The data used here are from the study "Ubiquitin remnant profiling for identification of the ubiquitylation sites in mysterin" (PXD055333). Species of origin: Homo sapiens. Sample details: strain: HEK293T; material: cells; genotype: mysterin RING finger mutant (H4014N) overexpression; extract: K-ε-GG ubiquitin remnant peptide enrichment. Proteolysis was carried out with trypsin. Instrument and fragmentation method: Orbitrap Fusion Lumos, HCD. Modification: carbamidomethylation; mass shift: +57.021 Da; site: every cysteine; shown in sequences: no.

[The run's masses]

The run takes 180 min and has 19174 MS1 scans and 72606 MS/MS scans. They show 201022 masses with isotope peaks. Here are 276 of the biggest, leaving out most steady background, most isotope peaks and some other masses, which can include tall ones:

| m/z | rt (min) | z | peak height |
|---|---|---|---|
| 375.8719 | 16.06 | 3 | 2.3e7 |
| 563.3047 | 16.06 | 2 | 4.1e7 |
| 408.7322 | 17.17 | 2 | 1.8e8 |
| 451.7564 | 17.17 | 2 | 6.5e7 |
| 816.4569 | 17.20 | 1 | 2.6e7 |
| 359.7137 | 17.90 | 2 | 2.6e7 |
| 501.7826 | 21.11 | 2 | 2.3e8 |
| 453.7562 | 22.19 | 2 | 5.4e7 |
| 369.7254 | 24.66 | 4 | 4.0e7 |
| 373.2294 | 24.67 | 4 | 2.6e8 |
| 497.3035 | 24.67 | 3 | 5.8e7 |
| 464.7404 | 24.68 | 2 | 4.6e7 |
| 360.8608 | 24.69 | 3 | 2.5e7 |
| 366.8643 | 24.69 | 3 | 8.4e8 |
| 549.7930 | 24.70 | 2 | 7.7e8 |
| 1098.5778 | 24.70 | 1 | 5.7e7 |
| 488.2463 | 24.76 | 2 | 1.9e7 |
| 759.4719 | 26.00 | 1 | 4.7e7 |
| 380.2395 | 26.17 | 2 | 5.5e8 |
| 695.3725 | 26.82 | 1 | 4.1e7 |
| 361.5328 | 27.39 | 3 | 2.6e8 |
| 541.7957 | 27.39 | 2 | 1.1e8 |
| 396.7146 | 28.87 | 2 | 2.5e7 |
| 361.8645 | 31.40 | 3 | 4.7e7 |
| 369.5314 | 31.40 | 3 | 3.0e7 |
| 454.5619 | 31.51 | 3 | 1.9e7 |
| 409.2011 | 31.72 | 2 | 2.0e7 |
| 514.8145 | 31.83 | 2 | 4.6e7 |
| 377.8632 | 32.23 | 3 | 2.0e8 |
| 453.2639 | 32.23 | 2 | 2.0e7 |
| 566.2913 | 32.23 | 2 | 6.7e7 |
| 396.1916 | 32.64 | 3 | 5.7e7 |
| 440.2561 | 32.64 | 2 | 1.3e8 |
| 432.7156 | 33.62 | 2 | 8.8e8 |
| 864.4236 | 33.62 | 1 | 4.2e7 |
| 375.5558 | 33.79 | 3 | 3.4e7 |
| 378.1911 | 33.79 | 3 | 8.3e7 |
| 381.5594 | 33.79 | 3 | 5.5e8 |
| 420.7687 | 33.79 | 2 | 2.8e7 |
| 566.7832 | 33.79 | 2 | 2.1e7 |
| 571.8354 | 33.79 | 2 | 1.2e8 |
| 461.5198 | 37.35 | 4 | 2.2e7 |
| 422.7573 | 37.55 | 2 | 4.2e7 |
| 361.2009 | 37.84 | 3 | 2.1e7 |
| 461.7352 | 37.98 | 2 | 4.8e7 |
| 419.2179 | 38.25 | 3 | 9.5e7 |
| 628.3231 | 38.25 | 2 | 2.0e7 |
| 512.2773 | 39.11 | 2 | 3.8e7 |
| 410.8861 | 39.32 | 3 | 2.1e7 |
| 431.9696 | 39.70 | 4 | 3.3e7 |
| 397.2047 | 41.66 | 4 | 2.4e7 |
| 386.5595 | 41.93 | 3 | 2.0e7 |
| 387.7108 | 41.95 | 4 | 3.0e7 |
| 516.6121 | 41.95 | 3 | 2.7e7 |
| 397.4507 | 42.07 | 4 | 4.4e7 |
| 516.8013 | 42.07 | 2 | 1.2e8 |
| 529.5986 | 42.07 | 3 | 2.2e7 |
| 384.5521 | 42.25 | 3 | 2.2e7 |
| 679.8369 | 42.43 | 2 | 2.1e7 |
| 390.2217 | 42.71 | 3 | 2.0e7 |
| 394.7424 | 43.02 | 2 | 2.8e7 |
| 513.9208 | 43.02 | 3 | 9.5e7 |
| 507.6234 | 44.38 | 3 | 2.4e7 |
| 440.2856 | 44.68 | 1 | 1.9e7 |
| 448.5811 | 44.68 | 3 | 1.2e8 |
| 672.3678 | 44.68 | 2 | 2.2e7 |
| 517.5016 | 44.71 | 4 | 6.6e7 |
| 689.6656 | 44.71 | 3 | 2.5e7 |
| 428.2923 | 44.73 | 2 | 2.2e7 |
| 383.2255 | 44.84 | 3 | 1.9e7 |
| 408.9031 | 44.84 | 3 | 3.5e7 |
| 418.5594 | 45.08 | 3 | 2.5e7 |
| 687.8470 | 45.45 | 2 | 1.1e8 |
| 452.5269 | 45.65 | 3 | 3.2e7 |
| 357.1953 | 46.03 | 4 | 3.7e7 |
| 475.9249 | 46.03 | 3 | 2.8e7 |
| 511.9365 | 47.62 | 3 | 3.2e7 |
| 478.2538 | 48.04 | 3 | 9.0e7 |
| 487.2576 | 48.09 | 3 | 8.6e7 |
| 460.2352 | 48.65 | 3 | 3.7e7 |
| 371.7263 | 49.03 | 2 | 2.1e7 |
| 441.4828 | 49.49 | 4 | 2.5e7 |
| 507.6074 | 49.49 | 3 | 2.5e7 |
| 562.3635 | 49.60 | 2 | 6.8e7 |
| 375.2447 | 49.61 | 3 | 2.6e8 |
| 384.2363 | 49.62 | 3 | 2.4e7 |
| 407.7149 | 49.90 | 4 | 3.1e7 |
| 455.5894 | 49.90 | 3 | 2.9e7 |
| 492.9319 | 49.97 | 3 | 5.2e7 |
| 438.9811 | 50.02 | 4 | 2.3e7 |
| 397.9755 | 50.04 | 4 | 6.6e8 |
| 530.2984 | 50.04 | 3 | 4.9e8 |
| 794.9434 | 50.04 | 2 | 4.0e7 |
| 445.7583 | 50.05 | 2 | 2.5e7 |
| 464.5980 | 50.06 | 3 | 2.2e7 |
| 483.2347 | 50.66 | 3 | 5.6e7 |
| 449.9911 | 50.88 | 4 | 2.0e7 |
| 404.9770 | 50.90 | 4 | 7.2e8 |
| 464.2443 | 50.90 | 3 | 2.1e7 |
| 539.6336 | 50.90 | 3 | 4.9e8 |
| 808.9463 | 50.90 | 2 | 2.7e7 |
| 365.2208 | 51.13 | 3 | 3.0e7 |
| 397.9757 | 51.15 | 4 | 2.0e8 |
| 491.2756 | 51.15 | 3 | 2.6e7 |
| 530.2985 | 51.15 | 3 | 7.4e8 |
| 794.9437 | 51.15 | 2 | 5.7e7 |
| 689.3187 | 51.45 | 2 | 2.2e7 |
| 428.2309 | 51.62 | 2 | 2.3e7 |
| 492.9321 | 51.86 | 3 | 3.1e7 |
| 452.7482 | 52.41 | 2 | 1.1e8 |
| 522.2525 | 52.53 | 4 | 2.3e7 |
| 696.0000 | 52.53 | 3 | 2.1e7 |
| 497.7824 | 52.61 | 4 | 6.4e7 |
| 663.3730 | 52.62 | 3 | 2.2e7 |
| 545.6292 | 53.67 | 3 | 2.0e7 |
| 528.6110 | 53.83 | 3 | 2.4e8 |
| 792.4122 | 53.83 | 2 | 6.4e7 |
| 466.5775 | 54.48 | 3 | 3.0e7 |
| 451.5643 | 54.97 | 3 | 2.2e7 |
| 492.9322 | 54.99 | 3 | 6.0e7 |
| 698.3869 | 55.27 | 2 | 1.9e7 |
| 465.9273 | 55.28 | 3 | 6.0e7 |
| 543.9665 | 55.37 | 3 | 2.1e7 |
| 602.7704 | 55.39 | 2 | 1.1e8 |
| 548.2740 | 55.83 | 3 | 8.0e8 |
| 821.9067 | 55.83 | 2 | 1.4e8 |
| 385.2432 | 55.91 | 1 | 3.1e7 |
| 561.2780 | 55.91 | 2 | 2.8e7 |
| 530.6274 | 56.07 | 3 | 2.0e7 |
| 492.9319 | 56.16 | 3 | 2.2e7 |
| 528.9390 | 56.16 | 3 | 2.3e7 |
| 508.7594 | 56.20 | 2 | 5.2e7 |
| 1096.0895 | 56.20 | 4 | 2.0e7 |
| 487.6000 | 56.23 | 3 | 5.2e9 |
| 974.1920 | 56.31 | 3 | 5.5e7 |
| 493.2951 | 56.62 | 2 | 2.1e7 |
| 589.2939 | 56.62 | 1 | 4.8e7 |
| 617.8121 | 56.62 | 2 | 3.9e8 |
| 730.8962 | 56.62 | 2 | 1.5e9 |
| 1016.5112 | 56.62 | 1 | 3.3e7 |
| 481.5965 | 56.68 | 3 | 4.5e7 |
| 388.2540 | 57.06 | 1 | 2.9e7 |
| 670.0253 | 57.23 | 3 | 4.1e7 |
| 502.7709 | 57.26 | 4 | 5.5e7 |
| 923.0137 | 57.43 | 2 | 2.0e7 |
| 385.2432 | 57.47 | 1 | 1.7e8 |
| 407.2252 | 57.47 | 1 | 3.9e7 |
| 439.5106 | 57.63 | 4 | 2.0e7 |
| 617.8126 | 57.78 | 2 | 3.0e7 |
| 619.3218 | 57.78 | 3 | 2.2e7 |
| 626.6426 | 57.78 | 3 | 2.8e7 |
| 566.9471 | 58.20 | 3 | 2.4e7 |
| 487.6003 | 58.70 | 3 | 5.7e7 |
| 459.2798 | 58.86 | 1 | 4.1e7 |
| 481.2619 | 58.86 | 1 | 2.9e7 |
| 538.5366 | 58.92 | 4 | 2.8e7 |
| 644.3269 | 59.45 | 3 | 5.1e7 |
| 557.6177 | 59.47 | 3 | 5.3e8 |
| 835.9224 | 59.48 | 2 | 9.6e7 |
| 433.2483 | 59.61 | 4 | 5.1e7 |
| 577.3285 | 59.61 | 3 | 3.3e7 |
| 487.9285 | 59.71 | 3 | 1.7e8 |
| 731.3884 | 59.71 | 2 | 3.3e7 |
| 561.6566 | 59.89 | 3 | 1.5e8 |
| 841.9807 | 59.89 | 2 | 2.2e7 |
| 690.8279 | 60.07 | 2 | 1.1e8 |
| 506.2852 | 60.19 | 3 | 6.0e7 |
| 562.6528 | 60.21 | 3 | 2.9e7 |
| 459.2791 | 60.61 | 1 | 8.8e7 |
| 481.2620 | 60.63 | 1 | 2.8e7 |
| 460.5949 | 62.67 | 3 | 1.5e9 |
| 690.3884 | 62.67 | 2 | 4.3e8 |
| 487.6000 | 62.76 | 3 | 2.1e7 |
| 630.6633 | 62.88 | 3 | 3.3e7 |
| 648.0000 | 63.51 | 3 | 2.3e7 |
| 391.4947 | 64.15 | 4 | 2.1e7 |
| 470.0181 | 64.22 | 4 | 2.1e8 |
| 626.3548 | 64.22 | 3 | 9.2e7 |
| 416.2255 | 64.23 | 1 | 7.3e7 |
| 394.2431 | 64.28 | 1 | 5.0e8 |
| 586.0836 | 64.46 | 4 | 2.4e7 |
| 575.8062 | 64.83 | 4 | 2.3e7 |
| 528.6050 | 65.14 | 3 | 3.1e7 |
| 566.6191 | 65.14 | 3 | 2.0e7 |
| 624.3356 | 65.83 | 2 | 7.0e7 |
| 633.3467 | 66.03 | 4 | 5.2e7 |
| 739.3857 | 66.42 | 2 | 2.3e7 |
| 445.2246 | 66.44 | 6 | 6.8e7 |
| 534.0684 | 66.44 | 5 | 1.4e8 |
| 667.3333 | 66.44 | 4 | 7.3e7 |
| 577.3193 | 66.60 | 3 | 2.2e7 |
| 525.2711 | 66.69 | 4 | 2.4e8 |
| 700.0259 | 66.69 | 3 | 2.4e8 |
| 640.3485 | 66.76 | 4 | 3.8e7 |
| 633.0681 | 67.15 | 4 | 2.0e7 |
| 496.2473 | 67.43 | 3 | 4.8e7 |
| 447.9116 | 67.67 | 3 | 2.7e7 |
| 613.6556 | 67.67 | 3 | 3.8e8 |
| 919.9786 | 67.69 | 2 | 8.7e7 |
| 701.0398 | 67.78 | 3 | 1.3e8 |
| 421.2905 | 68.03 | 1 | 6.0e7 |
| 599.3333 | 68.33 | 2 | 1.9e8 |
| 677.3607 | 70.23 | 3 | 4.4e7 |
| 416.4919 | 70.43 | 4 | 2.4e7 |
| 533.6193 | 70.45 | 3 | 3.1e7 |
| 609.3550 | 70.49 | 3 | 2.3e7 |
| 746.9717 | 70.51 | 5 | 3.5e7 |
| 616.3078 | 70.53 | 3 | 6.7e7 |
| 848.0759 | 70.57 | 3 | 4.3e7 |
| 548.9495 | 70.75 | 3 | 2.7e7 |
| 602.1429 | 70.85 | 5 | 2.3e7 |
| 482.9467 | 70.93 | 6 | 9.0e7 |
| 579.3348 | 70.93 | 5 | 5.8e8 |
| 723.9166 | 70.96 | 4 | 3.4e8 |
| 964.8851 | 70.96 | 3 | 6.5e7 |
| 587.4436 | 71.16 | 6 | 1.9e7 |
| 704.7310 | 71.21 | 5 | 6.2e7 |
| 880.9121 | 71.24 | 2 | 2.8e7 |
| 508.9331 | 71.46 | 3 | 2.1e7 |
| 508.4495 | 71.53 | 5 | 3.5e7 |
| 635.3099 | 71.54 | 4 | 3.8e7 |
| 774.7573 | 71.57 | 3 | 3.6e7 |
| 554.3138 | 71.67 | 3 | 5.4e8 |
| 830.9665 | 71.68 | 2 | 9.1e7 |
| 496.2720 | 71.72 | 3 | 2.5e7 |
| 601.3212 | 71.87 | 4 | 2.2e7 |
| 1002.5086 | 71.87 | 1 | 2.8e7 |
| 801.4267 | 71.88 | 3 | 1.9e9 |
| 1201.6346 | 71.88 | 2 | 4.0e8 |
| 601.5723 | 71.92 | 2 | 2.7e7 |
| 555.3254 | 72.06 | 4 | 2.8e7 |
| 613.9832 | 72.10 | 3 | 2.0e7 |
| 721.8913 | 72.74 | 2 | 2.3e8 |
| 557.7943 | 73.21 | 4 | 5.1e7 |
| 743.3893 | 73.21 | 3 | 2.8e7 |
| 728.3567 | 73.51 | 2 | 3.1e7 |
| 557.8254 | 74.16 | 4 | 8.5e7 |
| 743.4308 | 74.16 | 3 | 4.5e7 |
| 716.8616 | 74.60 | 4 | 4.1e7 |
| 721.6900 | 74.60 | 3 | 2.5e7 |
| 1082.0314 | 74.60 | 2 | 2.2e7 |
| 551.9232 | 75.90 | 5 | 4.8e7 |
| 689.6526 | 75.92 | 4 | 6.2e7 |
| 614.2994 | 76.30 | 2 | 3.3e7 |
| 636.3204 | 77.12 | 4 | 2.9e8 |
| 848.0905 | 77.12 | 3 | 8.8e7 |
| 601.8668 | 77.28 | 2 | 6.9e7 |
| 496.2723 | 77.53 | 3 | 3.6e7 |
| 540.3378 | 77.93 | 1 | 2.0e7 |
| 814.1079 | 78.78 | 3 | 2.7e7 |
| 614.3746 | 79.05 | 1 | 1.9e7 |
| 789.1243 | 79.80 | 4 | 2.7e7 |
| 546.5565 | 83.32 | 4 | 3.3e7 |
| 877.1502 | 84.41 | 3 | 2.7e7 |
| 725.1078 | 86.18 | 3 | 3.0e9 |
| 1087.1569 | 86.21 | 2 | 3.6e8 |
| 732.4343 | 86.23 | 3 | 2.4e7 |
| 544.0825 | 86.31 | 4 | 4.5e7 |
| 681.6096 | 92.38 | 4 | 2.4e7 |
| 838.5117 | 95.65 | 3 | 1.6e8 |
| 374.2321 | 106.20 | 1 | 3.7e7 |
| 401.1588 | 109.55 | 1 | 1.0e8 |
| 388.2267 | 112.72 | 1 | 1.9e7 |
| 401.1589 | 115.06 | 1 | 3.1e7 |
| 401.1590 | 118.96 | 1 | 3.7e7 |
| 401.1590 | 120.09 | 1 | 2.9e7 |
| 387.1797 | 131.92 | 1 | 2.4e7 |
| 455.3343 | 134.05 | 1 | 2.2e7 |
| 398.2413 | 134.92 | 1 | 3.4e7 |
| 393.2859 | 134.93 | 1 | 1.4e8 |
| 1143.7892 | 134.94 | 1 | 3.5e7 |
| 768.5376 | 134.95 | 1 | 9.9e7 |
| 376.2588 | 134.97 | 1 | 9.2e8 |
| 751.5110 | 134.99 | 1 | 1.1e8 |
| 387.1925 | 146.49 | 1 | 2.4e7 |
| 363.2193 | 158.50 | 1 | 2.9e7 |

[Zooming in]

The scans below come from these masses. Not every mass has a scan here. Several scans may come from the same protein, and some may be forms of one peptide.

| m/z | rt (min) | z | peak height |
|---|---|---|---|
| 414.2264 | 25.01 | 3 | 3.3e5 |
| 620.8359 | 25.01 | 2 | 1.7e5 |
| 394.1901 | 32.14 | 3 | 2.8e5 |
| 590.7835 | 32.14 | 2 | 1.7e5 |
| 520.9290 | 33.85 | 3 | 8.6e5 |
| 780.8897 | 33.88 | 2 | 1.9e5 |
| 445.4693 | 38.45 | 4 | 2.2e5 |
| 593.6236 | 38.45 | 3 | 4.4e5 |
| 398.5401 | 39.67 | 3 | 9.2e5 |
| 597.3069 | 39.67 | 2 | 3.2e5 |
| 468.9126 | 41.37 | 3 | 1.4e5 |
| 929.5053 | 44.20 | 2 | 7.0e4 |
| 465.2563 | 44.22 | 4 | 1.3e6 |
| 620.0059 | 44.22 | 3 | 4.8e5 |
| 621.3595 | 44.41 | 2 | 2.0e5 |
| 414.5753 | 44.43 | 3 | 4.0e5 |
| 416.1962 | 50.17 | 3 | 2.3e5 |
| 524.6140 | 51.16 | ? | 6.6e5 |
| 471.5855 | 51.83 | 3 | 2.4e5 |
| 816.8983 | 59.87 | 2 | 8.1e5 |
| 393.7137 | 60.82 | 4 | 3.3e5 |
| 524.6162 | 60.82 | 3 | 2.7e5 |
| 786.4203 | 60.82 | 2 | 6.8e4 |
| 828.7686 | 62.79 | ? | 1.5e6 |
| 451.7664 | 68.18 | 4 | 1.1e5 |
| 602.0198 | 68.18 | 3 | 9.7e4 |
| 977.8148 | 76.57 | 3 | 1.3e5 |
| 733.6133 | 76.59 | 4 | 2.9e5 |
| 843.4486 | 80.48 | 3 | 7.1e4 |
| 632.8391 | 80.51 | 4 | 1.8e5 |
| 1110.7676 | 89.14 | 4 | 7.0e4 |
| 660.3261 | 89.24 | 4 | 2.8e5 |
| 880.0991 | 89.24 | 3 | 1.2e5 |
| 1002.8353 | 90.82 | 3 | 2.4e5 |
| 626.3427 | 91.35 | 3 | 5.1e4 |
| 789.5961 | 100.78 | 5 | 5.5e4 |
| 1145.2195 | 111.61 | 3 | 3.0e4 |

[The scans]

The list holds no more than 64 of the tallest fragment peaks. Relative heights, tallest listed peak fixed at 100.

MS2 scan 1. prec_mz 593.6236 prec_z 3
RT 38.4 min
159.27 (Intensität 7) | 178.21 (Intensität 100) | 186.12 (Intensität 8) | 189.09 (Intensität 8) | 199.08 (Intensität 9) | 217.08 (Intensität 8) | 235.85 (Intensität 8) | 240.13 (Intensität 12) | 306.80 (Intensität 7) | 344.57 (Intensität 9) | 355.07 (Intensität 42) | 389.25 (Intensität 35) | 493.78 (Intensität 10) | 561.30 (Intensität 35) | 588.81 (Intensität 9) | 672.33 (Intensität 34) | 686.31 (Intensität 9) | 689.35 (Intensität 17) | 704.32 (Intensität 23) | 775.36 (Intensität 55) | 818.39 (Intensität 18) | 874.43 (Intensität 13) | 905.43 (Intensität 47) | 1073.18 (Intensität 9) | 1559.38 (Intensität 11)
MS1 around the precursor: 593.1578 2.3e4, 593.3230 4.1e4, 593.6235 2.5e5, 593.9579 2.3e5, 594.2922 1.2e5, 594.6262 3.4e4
Peak annotations: y2+ 389.25; y4+ 561.30; y5+ 689.35; y6+ 818.39; y7+ 905.43; b6+ 704.32; b7+ 775.36; b8+ 874.43; y5-NH3+ 672.33; b6-H2O+ 686.31; internal SE-CO 189.09; internal SE 217.08; internal PAA 240.13
Plausible peptides:
* DKYEPAAVSEQGDK[GG]K (confidence 90%)
* DKYEPAAVSEQGDKK[GG] (confidence 10%)
From: Sodium/potassium-transporting ATPase subunit alpha-1 (ATP1A1, P05023)

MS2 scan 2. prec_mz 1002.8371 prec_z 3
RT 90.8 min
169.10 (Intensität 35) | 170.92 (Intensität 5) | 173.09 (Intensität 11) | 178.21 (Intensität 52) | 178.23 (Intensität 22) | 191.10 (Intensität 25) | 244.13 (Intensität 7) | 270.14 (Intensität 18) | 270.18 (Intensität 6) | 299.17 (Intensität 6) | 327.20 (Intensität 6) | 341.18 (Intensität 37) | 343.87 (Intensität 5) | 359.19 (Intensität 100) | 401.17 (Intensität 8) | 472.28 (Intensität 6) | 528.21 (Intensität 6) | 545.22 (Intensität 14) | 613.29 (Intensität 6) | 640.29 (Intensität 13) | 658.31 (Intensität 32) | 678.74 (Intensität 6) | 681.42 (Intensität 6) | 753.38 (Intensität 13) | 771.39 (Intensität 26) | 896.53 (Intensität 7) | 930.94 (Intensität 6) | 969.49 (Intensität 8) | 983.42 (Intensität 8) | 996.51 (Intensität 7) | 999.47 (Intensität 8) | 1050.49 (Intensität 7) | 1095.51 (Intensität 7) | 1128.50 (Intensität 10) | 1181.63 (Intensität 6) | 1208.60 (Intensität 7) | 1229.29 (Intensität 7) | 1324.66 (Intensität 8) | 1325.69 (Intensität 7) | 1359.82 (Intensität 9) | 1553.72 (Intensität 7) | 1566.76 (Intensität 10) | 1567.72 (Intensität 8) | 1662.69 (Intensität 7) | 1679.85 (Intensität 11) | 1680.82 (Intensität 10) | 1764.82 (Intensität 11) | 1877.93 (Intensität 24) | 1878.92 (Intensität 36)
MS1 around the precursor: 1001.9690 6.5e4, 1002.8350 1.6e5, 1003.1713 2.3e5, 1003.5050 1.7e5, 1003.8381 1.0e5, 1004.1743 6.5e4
Peak annotations: y2+ 191.10; y4+ 359.19; y5+ 472.28; b6+ 545.22; b7+ 658.31; b8+ 771.39; b10+ 969.49; b25++ 1324.66; y2-H2O+ 173.09; y3-H2O+ 244.13; y4-H2O+ 341.18; b7-H2O+ 640.29; b8-H2O+ 753.38; internal PA 169.10; internal PAT 270.14; internal NVI 327.20
Plausible peptides:
* GDDTGVLLPTPGEAQDADLK[GG]DVNVIPATA (confidence 90%)
From: IgG receptor FcRn large subunit p51 (FCGRT, P55899)

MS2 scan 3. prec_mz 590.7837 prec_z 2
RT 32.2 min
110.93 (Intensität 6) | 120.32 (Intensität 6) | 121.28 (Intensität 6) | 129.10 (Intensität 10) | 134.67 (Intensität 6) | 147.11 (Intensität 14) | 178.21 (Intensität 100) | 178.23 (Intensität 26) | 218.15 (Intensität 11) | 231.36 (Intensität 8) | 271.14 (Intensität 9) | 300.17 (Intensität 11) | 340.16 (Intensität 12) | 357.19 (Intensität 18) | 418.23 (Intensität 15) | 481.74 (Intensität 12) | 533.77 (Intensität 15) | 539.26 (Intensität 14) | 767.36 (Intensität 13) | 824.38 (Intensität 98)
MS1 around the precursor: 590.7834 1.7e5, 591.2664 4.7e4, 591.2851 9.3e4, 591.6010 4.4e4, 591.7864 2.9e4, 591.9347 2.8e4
Peak annotations: y1+ 147.11; y2+ 218.15; y4+ 418.23; y7+ 767.36; y8+ 824.38; y9++ 533.77; b2+ 357.19; y1-H2O+ 129.10; b2-NH3+ 340.16; internal K[GG]G 300.17
Plausible peptides:
* NK[GG]GSFDEAAK (confidence 99%)
From: Superkiller complex protein 3 (SKIC3, Q6PGP7)

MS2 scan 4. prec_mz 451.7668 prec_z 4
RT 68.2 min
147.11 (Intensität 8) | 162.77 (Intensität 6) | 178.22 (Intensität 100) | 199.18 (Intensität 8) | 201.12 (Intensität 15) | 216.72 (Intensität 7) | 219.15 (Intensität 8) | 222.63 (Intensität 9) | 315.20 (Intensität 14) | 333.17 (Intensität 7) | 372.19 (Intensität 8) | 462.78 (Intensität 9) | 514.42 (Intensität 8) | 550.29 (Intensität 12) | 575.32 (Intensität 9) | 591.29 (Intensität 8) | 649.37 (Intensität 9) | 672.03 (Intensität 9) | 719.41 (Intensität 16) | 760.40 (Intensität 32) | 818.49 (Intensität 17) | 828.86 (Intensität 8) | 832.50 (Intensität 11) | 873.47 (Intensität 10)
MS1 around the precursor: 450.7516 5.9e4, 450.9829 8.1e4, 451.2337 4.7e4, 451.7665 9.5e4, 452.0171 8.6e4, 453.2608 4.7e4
Peak annotations: y1+ 147.11; y3+ 333.17; y4+ 575.32; y6+ 760.40; y7+ 873.47; b7+ 719.41; b8+ 818.49; y6-NH3++ 372.19
Plausible peptides:
* VNVHVLGVLLGQK[GG]EGK (confidence 90%)
From: Superkiller complex protein 3 (SKIC3, Q6PGP7)

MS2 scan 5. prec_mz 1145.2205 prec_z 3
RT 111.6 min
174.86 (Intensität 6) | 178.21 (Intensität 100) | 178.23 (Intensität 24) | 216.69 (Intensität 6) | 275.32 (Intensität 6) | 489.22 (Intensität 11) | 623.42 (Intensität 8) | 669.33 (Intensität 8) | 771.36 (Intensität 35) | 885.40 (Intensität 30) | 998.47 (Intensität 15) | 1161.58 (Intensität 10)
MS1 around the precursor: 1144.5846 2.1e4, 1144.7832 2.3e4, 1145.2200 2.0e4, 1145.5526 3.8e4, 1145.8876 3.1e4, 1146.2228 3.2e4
Peak annotations: y4+ 489.22; y7+ 771.36; y8+ 885.40; y9+ 998.47; b9+ 1161.58; b5-H2O+ 669.33
Plausible peptides:
* DK[GG]LDTLVDFPINDLDMSEFLINPNAGPCR (confidence 60%)
* another sequence or form (confidence 40%)
From: Ubiquitin carboxyl-terminal hydrolase 15 (USP15, Q9Y4E8), if the peptide is right

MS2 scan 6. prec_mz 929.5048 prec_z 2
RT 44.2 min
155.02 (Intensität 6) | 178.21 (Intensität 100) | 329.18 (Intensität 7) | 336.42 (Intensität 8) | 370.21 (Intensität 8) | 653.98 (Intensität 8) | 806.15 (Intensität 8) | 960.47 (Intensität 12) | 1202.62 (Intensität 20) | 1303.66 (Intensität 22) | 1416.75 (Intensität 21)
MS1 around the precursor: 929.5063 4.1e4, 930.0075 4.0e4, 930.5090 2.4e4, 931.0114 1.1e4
Peak annotations: y8+ 960.47; y9+ 1202.62; y10+ 1303.66; y11+ 1416.75; b3+ 329.18
Plausible peptides:
* AKEILTK[GG]ESNVQEVR (confidence 90%)
From: Serine/threonine-protein phosphatase 2A catalytic subunit alpha isoform (PPP2CA, P67775) (or a close relative)

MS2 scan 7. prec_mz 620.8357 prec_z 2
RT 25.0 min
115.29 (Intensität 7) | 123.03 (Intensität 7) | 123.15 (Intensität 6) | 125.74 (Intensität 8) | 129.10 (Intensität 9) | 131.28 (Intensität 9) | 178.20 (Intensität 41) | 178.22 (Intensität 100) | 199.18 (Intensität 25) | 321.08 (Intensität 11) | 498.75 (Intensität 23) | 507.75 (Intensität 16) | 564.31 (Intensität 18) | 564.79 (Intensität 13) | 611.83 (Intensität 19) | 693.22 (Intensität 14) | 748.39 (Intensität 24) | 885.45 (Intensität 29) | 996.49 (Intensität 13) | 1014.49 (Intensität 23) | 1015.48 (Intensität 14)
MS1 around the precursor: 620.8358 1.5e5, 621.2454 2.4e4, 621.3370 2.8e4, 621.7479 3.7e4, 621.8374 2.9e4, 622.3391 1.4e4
Peak annotations: y7+ 748.39; y8+ 885.45; y9+ 1014.49; y9++ 507.75; y1-H2O+ 129.10; y9-H2O+ 996.49; y9-H2O++ 498.75; a2+ 199.18; p-H2O++ 611.83
Plausible peptides:
* LLEHSK[GG]GAGSK (confidence 85%)
* another sequence or form (confidence 15%)
From: BAG family molecular chaperone regulator 2 (BAG2, O95816)

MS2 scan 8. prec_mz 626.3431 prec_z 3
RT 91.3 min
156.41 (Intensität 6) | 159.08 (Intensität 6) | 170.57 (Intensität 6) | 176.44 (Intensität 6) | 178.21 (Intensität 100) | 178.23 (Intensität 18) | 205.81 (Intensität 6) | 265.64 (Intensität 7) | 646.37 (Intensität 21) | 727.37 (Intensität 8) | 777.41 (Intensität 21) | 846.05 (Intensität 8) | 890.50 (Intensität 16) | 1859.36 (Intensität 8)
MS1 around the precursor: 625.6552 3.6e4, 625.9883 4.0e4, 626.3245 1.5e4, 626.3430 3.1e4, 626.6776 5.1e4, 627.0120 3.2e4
Peak annotations: y5+ 646.37; y6+ 777.41; y7+ 890.50
Plausible peptides:
* FLK[GG]GEGLQLMNLMLR (confidence 60%)
* another sequence or form (confidence 40%)
From: Beta-catenin-like protein 1 (CTNNBL1, Q8WYA6), if the peptide is right

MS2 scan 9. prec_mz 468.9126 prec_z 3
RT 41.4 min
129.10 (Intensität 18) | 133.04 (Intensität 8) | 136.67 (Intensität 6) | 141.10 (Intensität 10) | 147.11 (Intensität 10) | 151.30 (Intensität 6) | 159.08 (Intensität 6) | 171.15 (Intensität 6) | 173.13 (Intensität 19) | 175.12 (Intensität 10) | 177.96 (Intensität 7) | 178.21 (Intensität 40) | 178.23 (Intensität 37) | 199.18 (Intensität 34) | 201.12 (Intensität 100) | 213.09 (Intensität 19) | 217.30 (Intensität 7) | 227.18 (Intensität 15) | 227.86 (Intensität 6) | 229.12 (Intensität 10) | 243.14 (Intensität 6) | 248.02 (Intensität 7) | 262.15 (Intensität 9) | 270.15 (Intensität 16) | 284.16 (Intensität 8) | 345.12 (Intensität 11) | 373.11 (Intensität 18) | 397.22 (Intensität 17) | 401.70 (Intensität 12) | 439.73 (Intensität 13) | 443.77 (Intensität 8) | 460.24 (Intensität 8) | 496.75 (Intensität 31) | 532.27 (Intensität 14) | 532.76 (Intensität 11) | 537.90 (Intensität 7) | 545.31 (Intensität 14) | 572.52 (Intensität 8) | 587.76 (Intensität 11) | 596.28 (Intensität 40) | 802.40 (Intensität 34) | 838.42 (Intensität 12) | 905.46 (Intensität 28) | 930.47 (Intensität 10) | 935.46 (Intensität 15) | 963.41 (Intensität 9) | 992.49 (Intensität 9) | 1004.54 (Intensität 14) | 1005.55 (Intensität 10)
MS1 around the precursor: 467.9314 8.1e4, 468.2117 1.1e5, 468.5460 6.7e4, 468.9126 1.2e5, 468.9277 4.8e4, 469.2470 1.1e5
Peak annotations: y1+ 175.12; y2+ 262.15; y5+ 596.28; y6+ 838.42; y7+ 935.46; y8+ 992.49; y8++ 496.75; y9++ 532.27; b2+ 227.18; a2+ 199.18; internal GPK[GG] 397.22
Plausible peptides:
* IIDAGPK[GG]GNYSR (confidence 99%)
From: Histone-lysine N-methyltransferase NSD3 (NSD3, Q9BZ95) (or a close relative)

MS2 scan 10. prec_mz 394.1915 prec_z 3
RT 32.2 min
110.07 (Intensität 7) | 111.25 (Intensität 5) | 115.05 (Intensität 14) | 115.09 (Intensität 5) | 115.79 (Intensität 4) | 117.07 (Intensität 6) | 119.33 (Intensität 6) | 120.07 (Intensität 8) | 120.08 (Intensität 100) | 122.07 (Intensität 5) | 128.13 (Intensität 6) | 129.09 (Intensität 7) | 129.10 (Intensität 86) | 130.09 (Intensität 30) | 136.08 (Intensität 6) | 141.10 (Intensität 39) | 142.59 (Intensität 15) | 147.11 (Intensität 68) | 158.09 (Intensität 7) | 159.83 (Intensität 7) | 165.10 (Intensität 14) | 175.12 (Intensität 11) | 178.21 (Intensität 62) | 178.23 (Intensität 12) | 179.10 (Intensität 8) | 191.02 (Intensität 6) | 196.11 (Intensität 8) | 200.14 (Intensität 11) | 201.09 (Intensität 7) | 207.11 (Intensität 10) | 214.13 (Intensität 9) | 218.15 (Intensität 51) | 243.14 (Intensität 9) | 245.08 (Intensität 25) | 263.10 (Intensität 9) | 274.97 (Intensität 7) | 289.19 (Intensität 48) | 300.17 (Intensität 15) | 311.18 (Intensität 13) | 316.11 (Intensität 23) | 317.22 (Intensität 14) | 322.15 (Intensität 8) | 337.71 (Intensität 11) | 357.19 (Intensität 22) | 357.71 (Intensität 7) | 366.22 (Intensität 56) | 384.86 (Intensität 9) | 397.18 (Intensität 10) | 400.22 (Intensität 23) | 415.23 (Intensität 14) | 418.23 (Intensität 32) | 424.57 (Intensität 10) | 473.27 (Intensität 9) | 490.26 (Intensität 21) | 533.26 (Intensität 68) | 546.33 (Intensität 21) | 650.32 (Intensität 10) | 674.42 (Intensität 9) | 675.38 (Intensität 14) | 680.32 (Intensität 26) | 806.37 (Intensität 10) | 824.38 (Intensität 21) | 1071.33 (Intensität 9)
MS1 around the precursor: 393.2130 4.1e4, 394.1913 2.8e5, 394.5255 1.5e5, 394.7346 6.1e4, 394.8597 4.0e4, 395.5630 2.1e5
Same neutral mass as scan 3, in a different charge state and at about the same time. Shared peaks include scan 3's b2+, y1+, y2+, y4+ and y8+.
Peak annotations: y1+ 147.11; y2+ 218.15; y3+ 289.19; y4+ 418.23; y5+ 533.26; y6+ 680.32; y8+ 824.38; b2+ 357.19; b2++ 179.10; y1-H2O+ 129.10; y1-NH3+ 130.09; y2-H2O+ 200.14; y4-H2O+ 400.22; y8-H2O+ 806.37; b3-NH3+ 397.18; internal EA 201.09; internal DE 245.08; internal FD 263.10; internal K[GG]G 300.17; internal DEA 316.11; imm(F) 120.08
Plausible peptides:
* NK[GG]GSFDEAAK (confidence 99%)
From: Superkiller complex protein 3 (SKIC3, Q6PGP7)

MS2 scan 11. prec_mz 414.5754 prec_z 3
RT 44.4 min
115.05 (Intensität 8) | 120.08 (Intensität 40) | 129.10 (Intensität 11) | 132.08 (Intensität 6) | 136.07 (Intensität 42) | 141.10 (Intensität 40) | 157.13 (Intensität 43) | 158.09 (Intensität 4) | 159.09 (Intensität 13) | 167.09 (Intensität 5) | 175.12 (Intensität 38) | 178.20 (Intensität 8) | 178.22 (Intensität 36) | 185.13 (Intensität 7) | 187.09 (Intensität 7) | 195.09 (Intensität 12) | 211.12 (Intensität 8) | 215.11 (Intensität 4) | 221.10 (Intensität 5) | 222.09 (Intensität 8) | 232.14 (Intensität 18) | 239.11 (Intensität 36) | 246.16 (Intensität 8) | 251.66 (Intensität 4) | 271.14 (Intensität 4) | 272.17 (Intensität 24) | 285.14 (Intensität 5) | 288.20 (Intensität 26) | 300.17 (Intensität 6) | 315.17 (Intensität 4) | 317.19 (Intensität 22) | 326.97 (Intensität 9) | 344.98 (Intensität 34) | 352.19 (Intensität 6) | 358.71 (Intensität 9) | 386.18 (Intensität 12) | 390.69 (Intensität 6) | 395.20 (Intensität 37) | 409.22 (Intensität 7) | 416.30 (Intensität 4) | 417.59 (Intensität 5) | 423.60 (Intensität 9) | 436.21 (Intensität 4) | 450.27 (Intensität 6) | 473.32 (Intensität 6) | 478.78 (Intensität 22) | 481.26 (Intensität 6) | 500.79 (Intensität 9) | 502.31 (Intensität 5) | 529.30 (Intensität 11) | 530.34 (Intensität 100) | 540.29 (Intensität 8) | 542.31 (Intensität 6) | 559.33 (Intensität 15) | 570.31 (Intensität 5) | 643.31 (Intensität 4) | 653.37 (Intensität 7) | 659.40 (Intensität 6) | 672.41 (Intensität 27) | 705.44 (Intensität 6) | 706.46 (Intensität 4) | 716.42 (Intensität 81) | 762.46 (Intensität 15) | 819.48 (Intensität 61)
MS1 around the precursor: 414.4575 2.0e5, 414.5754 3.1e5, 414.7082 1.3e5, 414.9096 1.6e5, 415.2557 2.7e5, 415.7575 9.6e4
Peak annotations: y1+ 175.12; y2+ 246.16; y3+ 317.19; y4+ 559.33; y5+ 672.41; y6+ 819.48; y7++ 478.78; y8++ 529.30; b2+ 185.13; b5+ 570.31; y1-NH3+ 158.09; y3-NH3+ 300.17; y4-NH3+ 542.31; a2+ 157.13; internal LTH 352.19; internal THF 386.18; imm(F) 120.08
Plausible peptides:
* ALTHFLK[GG]AAR (confidence 99%)
From: Superkiller complex protein 3 (SKIC3, Q6PGP7)

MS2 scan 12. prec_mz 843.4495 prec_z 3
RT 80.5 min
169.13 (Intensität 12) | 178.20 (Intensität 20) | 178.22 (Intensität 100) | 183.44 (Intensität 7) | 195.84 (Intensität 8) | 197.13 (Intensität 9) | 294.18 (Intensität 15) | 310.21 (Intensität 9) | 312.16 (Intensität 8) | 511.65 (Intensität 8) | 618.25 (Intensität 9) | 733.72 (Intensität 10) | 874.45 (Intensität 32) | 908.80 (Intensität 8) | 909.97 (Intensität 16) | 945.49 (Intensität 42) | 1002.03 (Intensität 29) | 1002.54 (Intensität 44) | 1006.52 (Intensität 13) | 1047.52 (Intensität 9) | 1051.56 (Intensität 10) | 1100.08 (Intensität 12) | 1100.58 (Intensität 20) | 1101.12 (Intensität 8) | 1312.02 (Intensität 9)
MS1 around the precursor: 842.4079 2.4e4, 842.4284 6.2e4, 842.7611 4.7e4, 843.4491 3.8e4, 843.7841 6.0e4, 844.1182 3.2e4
Peak annotations: y2+ 294.18; y13++ 874.45; y14++ 909.97; y15++ 945.49; y16++ 1002.03; y17++ 1051.56; y18++ 1100.08; y18+++ 733.72; b3-H2O+ 312.16; internal LPV 310.21; y16++ M+1 1002.54; y18++ M+1 1100.58
Plausible peptides:
* ESLPVIAAPSMWTRPQIK[GG]DFK (confidence 90%)
From: Golgi resident protein GCP60 (ACBD3, Q9H3P7)

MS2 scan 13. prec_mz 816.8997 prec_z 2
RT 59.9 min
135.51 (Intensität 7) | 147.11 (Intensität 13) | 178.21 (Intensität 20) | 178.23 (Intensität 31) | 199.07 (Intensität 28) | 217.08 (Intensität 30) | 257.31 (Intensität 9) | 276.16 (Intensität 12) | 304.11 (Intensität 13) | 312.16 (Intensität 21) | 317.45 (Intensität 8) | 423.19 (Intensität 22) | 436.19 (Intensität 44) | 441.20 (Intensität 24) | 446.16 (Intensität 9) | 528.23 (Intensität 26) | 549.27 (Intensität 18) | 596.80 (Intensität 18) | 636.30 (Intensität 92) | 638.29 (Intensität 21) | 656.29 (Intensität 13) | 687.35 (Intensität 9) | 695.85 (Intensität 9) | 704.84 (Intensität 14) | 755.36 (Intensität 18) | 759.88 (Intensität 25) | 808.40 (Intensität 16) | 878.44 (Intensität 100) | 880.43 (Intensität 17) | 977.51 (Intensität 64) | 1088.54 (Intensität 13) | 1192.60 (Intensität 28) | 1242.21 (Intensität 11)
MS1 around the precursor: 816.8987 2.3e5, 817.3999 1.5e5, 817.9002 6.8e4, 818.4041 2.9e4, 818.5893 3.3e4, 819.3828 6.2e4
Peak annotations: y1+ 147.11; y2+ 276.16; y3+ 436.19; y4+ 549.27; y5+ 636.30; y6+ 878.44; y7+ 977.51; y9+ 1192.60; y9++ 596.80; y11++ 704.84; b3+ 312.16; b4+ 441.20; b5+ 528.23; b6+ 656.29; b7+ 755.36; y8-NH3+ 1088.54; y11-H2O++ 695.85; b4-H2O+ 423.19; b6-H2O+ 638.29; internal SE-H2O 199.07; internal SE 217.08; internal SES 304.11
Plausible peptides:
* [Gln->pyro-Glu]-QLSESQVK[GG]SLCEK (confidence 99%)
From: Serine/threonine-protein phosphatase 2A catalytic subunit alpha isoform (PPP2CA, P67775)

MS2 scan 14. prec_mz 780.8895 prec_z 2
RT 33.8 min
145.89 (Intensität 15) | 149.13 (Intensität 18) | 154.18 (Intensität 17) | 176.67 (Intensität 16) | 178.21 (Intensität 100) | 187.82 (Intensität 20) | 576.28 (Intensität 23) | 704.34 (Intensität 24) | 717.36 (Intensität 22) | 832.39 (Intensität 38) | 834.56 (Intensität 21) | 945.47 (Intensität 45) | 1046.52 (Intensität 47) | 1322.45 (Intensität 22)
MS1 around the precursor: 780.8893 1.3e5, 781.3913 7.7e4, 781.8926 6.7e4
Peak annotations: y5+ 576.28; y6+ 704.34; y7+ 832.39; y8+ 945.47; y9+ 1046.52
Plausible peptides:
* GAGSK[GG]TLQQNAESR (confidence 90%)
From: BAG family molecular chaperone regulator 2 (BAG2, O95816)

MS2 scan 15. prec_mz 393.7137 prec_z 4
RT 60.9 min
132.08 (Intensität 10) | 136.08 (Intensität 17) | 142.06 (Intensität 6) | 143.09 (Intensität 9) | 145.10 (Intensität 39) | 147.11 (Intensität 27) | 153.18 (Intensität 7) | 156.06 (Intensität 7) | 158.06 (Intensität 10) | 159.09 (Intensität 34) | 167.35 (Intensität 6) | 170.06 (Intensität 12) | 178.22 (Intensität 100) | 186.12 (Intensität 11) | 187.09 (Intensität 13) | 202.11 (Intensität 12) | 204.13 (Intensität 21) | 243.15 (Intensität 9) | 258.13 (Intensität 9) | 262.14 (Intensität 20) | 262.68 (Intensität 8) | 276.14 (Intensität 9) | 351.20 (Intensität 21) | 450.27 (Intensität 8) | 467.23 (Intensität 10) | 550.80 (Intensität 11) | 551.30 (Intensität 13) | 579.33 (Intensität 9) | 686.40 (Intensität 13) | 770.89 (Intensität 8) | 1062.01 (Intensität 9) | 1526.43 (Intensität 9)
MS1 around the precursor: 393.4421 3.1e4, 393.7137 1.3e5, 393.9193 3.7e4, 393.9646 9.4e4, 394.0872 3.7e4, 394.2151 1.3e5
Peak annotations: y1+ 147.11; y2+ 204.13; y3+ 351.20; y4+ 450.27; y6+ 686.40; y9++ 550.80; y2-H2O+ 186.12; a2+ 145.10; imm(W) 159.09; y9++ M+1 551.30
Plausible peptides:
* TAWLDGK[GG]HVVFGK (confidence 99%)
From: Peptidyl-prolyl cis-trans isomerase B (PPIB, P23284)

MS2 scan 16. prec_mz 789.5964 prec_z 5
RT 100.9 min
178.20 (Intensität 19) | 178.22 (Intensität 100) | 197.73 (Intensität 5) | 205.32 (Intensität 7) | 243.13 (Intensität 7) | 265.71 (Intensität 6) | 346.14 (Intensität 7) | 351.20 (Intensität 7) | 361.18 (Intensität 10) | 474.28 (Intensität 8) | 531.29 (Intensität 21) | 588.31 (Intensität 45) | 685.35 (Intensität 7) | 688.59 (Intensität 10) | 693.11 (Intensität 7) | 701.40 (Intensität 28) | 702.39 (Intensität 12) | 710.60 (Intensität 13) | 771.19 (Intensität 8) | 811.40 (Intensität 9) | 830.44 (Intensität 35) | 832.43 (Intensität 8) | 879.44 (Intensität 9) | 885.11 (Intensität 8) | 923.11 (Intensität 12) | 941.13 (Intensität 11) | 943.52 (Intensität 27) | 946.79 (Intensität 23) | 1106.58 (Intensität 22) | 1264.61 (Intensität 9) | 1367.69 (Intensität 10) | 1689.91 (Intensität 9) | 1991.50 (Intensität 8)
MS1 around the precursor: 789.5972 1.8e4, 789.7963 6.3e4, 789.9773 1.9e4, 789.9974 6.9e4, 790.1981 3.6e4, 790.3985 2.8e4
Peak annotations: y3+ 361.18; y5+ 531.29; y6+ 588.31; y7+ 701.40; y7++ 351.20; y8+ 830.44; y9+ 943.52; y10+ 1106.58; b7+ 811.40; b11+ 1367.69; b22+++ 885.11; b23+++ 923.11; b24+++ 946.79; internal EL 243.13
Plausible peptides:
* CSSILLHGK[GG]EQPLDEELKDAFQNAYLELGGLGER (confidence 75%)
* CSSILLHGKEQPLDEELK[GG]DAFQNAYLELGGLGER (confidence 15%)
From: Sodium/potassium-transporting ATPase subunit alpha-1 (ATP1A1, P05023)

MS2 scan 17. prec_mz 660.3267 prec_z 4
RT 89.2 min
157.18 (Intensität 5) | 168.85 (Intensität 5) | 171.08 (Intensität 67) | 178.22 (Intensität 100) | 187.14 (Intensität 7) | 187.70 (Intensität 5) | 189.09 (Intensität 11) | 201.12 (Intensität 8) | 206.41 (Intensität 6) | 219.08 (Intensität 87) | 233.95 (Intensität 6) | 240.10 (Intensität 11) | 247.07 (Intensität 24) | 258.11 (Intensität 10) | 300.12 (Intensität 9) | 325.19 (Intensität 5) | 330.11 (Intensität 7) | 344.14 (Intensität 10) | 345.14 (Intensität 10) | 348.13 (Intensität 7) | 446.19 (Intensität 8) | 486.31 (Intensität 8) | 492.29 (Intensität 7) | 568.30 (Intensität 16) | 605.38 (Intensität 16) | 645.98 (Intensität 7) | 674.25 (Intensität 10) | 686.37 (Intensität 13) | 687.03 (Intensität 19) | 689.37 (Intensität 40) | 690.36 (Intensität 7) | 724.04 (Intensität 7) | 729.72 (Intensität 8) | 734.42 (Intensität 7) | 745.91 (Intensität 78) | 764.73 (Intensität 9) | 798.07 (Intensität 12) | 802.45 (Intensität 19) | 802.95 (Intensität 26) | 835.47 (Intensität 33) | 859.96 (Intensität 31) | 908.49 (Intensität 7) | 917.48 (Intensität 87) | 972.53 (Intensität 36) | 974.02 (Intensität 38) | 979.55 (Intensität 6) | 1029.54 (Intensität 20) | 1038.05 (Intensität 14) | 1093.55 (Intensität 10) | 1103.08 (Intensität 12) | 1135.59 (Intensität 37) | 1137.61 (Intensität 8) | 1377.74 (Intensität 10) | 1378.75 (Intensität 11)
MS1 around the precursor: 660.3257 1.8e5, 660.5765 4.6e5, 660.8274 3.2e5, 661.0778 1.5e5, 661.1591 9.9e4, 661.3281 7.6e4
Peak annotations: y4+ 492.29; y5+ 605.38; y6+ 734.42; y7+ 835.47; y8+ 972.53; y9+ 1135.59; y9++ 568.30; y10+ 1377.74; y10++ 689.37; y11++ 745.91; y12++ 802.45; y13++ 859.96; y14++ 917.48; y15++ 974.02; y16++ 1038.05; y19+++ 798.07; b2+ 247.07; b3+ 348.13; y16-NH3++ 1029.54; y17-H2O++ 1093.55; b3-H2O+ 330.11; b6-H2O+ 674.25; a2+ 219.08; internal TS-H2O 171.08; internal TS 189.09; internal EQ-H2O 240.10; internal EQ 258.11; internal LDD 344.14; internal SEQ 345.14; internal TSEQ 446.19; y12++ M+1 802.95; y10+ M+1 1378.75
Plausible peptides:
* DMTSEQLDDILK[GG]YHTEIVFAR (confidence 99%)
From: Sodium/potassium-transporting ATPase subunit alpha-1 (ATP1A1, P05023)

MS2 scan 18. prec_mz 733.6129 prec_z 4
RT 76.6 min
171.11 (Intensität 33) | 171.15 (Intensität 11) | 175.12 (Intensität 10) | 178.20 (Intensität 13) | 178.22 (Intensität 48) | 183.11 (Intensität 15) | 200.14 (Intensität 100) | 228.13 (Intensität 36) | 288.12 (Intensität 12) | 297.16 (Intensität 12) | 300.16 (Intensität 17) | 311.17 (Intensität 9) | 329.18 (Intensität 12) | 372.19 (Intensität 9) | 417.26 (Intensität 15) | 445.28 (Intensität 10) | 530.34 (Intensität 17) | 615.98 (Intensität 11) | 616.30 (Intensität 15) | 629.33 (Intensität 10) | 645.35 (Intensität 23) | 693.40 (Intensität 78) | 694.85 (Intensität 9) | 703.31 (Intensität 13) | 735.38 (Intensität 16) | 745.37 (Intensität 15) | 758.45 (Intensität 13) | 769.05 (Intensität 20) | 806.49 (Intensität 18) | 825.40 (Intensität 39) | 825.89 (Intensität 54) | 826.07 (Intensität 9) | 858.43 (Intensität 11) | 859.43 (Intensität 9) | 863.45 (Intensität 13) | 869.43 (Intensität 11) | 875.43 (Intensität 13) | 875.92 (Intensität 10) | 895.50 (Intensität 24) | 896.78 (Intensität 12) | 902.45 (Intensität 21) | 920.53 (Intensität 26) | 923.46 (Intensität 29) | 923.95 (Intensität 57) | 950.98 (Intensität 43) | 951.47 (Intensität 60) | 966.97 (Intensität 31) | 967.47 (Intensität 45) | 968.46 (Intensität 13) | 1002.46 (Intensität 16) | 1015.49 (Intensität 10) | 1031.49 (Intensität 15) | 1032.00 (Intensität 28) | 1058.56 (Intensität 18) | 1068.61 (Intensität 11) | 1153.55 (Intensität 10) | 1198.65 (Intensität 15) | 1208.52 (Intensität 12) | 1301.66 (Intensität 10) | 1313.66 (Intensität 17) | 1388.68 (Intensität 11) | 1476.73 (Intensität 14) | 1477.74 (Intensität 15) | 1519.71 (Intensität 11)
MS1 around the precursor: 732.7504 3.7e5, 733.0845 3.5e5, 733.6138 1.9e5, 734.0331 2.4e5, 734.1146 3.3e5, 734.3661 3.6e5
Peak annotations: y4+ 445.28; y6+ 645.35; y7+ 758.45; y8+ 895.50; y9+ 1058.56; y11+ 1301.66; y12+ 1388.68; y12++ 694.85; y13++ 745.37; y14++ 825.40; y16++ 923.46; y16+++ 615.98; y17++ 966.97; y18++ 1031.49; b2+ 228.13; b3+ 329.18; b3-H2O+ 311.17; a2+ 200.14; internal TEG 288.12; internal EGL 300.16; y14++ M+1 825.89; y16++ M+1 923.95; y17++ M+1 967.47; y18++ M+1 1032.00
Plausible peptides:
* NLTEGLK[GG]ESPVCTSGWYHLAEAQVK (confidence 99%)
From: Superkiller complex protein 3 (SKIC3, Q6PGP7)

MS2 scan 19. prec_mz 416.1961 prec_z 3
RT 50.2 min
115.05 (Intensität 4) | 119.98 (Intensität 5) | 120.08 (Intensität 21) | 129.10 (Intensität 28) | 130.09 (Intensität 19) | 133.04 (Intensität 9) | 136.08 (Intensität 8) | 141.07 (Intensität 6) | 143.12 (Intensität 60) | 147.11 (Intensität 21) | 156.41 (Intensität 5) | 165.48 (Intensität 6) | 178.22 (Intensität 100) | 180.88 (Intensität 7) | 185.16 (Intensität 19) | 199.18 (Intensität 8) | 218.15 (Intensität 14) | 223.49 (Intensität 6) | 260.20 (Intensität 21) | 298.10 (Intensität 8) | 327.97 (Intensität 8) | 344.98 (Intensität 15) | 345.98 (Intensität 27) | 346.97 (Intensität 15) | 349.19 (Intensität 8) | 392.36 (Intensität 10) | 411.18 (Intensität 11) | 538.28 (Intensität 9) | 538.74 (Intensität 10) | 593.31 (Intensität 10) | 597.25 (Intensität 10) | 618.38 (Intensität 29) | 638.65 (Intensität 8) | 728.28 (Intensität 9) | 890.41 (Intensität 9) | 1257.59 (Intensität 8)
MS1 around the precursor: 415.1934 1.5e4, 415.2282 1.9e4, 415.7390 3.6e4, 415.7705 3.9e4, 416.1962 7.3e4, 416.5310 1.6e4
Peak annotations: y1+ 147.11; y2+ 218.15; y3+ 349.19; y5+ 593.31; y7+ 890.41; y9++ 538.74; y1-H2O+ 129.10; y1-NH3+ 130.09; a2+ 143.12; internal CHL 411.18; imm(C(cam)) 133.04
Plausible peptides:
* GLGECHLMMAK (confidence 99%)
From: Superkiller complex protein 3 (SKIC3, Q6PGP7)

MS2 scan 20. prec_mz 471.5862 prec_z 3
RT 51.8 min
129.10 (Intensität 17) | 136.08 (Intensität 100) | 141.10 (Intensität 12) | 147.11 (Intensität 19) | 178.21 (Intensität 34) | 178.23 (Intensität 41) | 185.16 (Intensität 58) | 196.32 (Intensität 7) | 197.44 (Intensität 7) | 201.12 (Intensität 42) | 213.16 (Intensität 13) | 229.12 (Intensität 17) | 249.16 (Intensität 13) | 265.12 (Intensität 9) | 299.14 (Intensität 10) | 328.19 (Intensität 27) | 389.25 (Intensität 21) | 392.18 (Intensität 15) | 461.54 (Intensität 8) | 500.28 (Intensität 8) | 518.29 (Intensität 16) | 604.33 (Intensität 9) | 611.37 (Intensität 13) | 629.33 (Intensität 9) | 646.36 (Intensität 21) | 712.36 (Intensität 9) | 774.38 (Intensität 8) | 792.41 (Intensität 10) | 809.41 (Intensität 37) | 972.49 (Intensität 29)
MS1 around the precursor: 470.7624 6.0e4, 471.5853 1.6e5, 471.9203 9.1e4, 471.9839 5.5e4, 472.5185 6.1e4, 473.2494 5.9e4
Peak annotations: y1+ 147.11; y2+ 389.25; y3+ 518.29; y4+ 646.36; y5+ 809.41; y6+ 972.49; b2+ 213.16; b3+ 328.19; b5+ 604.33; y1-H2O+ 129.10; y3-H2O+ 500.28; y4-NH3+ 629.33; a2+ 185.16; internal DL-CO 201.12; internal DL 229.12; internal DLY 392.18; imm(Y) 136.08
Plausible peptides:
* LVDLYYQEK[GG]K (confidence 99%)
From: Superkiller complex protein 3 (SKIC3, Q6PGP7)

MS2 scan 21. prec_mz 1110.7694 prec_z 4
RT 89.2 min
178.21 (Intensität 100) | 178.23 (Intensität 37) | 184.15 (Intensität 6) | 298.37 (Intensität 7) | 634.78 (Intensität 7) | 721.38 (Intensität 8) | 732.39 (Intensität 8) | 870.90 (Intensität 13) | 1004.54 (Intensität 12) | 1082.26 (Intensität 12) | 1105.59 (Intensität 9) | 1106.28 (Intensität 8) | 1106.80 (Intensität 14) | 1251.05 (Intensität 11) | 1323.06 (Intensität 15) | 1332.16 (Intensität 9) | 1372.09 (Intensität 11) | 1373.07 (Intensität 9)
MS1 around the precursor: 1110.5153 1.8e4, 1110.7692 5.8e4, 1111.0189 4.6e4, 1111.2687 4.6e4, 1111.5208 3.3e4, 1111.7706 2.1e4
Peak annotations: y9+ 1004.54; y10+ 1105.59; b14++ 870.90; b24++ 1372.09; p-NH3++++ 1106.28
Plausible peptides:
* MTVAHMWFDNQIHEADTTENQSGVSFDK[GG]TSATWLALSR with an M+1 precursor (confidence 55%)
* another sequence or form (confidence 45%)
From: Sodium/potassium-transporting ATPase subunit alpha-1 (ATP1A1, P05023), if the peptide is right

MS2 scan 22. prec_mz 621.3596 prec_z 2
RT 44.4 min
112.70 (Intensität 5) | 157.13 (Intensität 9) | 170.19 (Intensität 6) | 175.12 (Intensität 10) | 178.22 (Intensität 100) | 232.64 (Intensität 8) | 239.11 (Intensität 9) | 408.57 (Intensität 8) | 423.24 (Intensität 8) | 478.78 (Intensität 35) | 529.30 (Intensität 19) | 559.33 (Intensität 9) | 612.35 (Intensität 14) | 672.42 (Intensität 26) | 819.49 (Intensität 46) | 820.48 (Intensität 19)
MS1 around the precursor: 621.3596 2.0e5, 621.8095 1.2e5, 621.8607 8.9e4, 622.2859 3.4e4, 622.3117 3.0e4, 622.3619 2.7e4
The same neutral mass as scan 11, at another charge and at about the same time. Recurring here: scan 11's y1+, y4+, y5+, y6+, y7++ and y8++.
Peak annotations: y1+ 175.12; y4+ 559.33; y5+ 672.42; y6+ 819.49; y7++ 478.78; y8++ 529.30; b4+ 423.24; a2+ 157.13; p-H2O++ 612.35; internal TH 239.11
Plausible peptides:
* ALTHFLK[GG]AAR (confidence 99%)
From: Superkiller complex protein 3 (SKIC3, Q6PGP7)

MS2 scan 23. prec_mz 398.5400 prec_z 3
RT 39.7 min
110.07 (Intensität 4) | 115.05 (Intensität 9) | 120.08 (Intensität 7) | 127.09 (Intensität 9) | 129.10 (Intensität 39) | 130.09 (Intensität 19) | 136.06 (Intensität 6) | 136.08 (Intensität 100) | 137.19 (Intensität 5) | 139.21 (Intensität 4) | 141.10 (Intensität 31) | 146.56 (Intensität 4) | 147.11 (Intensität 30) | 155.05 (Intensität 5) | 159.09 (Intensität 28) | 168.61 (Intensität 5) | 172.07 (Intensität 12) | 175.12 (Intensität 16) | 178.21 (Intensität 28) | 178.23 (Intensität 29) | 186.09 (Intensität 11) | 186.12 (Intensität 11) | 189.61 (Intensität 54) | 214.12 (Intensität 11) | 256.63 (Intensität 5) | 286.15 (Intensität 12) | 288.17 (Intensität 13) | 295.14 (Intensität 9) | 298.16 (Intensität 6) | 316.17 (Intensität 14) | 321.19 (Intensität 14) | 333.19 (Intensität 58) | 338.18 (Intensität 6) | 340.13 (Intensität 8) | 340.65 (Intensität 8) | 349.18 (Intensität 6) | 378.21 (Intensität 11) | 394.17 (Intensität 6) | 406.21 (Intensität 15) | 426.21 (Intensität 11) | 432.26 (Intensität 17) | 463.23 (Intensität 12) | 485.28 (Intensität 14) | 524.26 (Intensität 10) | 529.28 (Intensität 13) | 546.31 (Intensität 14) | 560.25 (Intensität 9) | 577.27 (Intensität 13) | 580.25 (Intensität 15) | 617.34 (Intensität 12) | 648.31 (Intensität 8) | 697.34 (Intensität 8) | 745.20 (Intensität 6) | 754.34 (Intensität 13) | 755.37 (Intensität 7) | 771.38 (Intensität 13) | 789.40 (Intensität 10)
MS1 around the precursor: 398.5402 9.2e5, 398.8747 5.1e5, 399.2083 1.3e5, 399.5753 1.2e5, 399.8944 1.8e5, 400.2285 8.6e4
Peak annotations: y1+ 147.11; y2+ 333.19; y3+ 432.26; y4+ 546.31; y5+ 617.34; b2+ 406.21; b3+ 463.23; b4+ 577.27; b5+ 648.31; b8++ 524.26; y1-H2O+ 129.10; y1-NH3+ 130.09; y2-NH3+ 316.17; y4-NH3+ 529.28; y7-NH3+ 771.38; b4-NH3+ 560.25; a2+ 378.21; internal GN 172.07; internal NA 186.09; internal NV-CO 186.12; internal NV 214.12; internal VW 286.15; imm(Y) 136.08; imm(W) 159.09
Plausible peptides:
* K[GG]YGNANVWK (confidence 99%)
From: Serine/threonine-protein phosphatase 2A catalytic subunit alpha isoform (PPP2CA, P67775) (or a close relative)

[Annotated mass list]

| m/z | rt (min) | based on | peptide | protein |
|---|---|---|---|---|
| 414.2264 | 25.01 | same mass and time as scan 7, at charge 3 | LLEHSK[GG]GAGSK | BAG2 |
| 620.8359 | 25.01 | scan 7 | LLEHSK[GG]GAGSK | BAG2 |
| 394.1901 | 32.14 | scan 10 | NK[GG]GSFDEAAK | SKIC3 |
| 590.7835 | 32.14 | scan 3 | NK[GG]GSFDEAAK | SKIC3 |
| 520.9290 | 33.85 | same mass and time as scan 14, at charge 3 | GAGSK[GG]TLQQNAESR | BAG2 |
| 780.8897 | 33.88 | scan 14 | GAGSK[GG]TLQQNAESR | BAG2 |
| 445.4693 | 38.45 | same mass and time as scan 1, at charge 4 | DKYEPAAVSEQGDK[GG]K (site uncertain) | ATP1A1 |
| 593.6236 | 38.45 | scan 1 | DKYEPAAVSEQGDK[GG]K (site uncertain) | ATP1A1 |
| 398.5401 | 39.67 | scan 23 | K[GG]YGNANVWK | PPP2CA (or a close relative) |
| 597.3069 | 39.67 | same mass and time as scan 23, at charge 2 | K[GG]YGNANVWK | PPP2CA (or a close relative) |
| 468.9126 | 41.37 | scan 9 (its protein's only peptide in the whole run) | IIDAGPK[GG]GNYSR | NSD3 (or a close relative) (rests on one peptide) |
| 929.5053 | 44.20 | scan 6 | AKEILTK[GG]ESNVQEVR | PPP2CA (or a close relative) |
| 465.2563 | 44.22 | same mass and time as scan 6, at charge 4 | AKEILTK[GG]ESNVQEVR | PPP2CA (or a close relative) |
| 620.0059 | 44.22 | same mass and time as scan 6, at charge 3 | AKEILTK[GG]ESNVQEVR | PPP2CA (or a close relative) |
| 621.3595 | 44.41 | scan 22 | ALTHFLK[GG]AAR | SKIC3 |
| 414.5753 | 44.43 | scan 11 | ALTHFLK[GG]AAR | SKIC3 |
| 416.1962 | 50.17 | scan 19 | GLGECHLMMAK | SKIC3 |
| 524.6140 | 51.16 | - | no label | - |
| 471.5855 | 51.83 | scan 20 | LVDLYYQEK[GG]K | SKIC3 |
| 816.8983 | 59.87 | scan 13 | [Gln->pyro-Glu]-QLSESQVK[GG]SLCEK | PPP2CA |
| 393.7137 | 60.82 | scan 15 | TAWLDGK[GG]HVVFGK | PPIB |
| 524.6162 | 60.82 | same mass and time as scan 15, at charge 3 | TAWLDGK[GG]HVVFGK | PPIB |
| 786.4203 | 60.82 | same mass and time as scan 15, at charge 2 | TAWLDGK[GG]HVVFGK | PPIB |
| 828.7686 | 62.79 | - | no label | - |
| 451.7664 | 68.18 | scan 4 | VNVHVLGVLLGQK[GG]EGK | SKIC3 |
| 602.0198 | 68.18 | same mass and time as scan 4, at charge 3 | VNVHVLGVLLGQK[GG]EGK | SKIC3 |
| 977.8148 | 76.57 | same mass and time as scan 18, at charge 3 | NLTEGLK[GG]ESPVCTSGWYHLAEAQVK | SKIC3 |
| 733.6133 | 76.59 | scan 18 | NLTEGLK[GG]ESPVCTSGWYHLAEAQVK | SKIC3 |
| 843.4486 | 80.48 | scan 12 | ESLPVIAAPSMWTRPQIK[GG]DFK | ACBD3 |
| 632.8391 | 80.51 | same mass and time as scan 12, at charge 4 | ESLPVIAAPSMWTRPQIK[GG]DFK | ACBD3 |
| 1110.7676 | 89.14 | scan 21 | MTVAHMWFDNQIHEADTTENQSGVSFDK[GG]TSATWLALSR with an M+1 precursor (uncertain) | ATP1A1, if the peptide is right |
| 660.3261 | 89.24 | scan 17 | DMTSEQLDDILK[GG]YHTEIVFAR | ATP1A1 |
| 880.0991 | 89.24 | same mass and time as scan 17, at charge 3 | DMTSEQLDDILK[GG]YHTEIVFAR | ATP1A1 |
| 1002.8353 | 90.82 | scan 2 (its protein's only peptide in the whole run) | GDDTGVLLPTPGEAQDADLK[GG]DVNVIPATA | FCGRT (rests on one peptide) |
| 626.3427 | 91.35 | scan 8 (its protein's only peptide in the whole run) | FLK[GG]GEGLQLMNLMLR (uncertain) | CTNNBL1, if the peptide is right (rests on one peptide) |
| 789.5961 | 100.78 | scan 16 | CSSILLHGK[GG]EQPLDEELKDAFQNAYLELGGLGER (site uncertain) | ATP1A1 |
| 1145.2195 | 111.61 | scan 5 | DK[GG]LDTLVDFPINDLDMSEFLINPNAGPCR (uncertain) | USP15, if the peptide is right |

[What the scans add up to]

- Scans 1, 16 and 17: 3 peptides of Sodium/potassium-transporting ATPase subunit alpha-1 (ATP1A1, P05023). These scans cover residues 8-22, 518-551 and 672-692 of its 1023 residues. Scan 21 may belong here too.
- Scans 3, 4, 10, 11, 18, 19, 20 and 22: 6 peptides of Superkiller complex protein 3 (SKIC3, Q6PGP7). These scans cover residues 122-131, 294-318, 398-407, 478-487, 671-681 and 735-750 of its 1564 residues.
- Scans 6, 13 and 23: 3 peptides of Serine/threonine-protein phosphatase 2A catalytic subunit alpha isoform (PPP2CA, P67775). These scans cover residues 22-49 and 136-144 of its 309 residues. 2 of the peptides could also come from a close relative.
- Scans 7 and 14: 2 peptides of BAG family molecular chaperone regulator 2 (BAG2, O95816). These scans cover residues 190-209 of its 211 residues.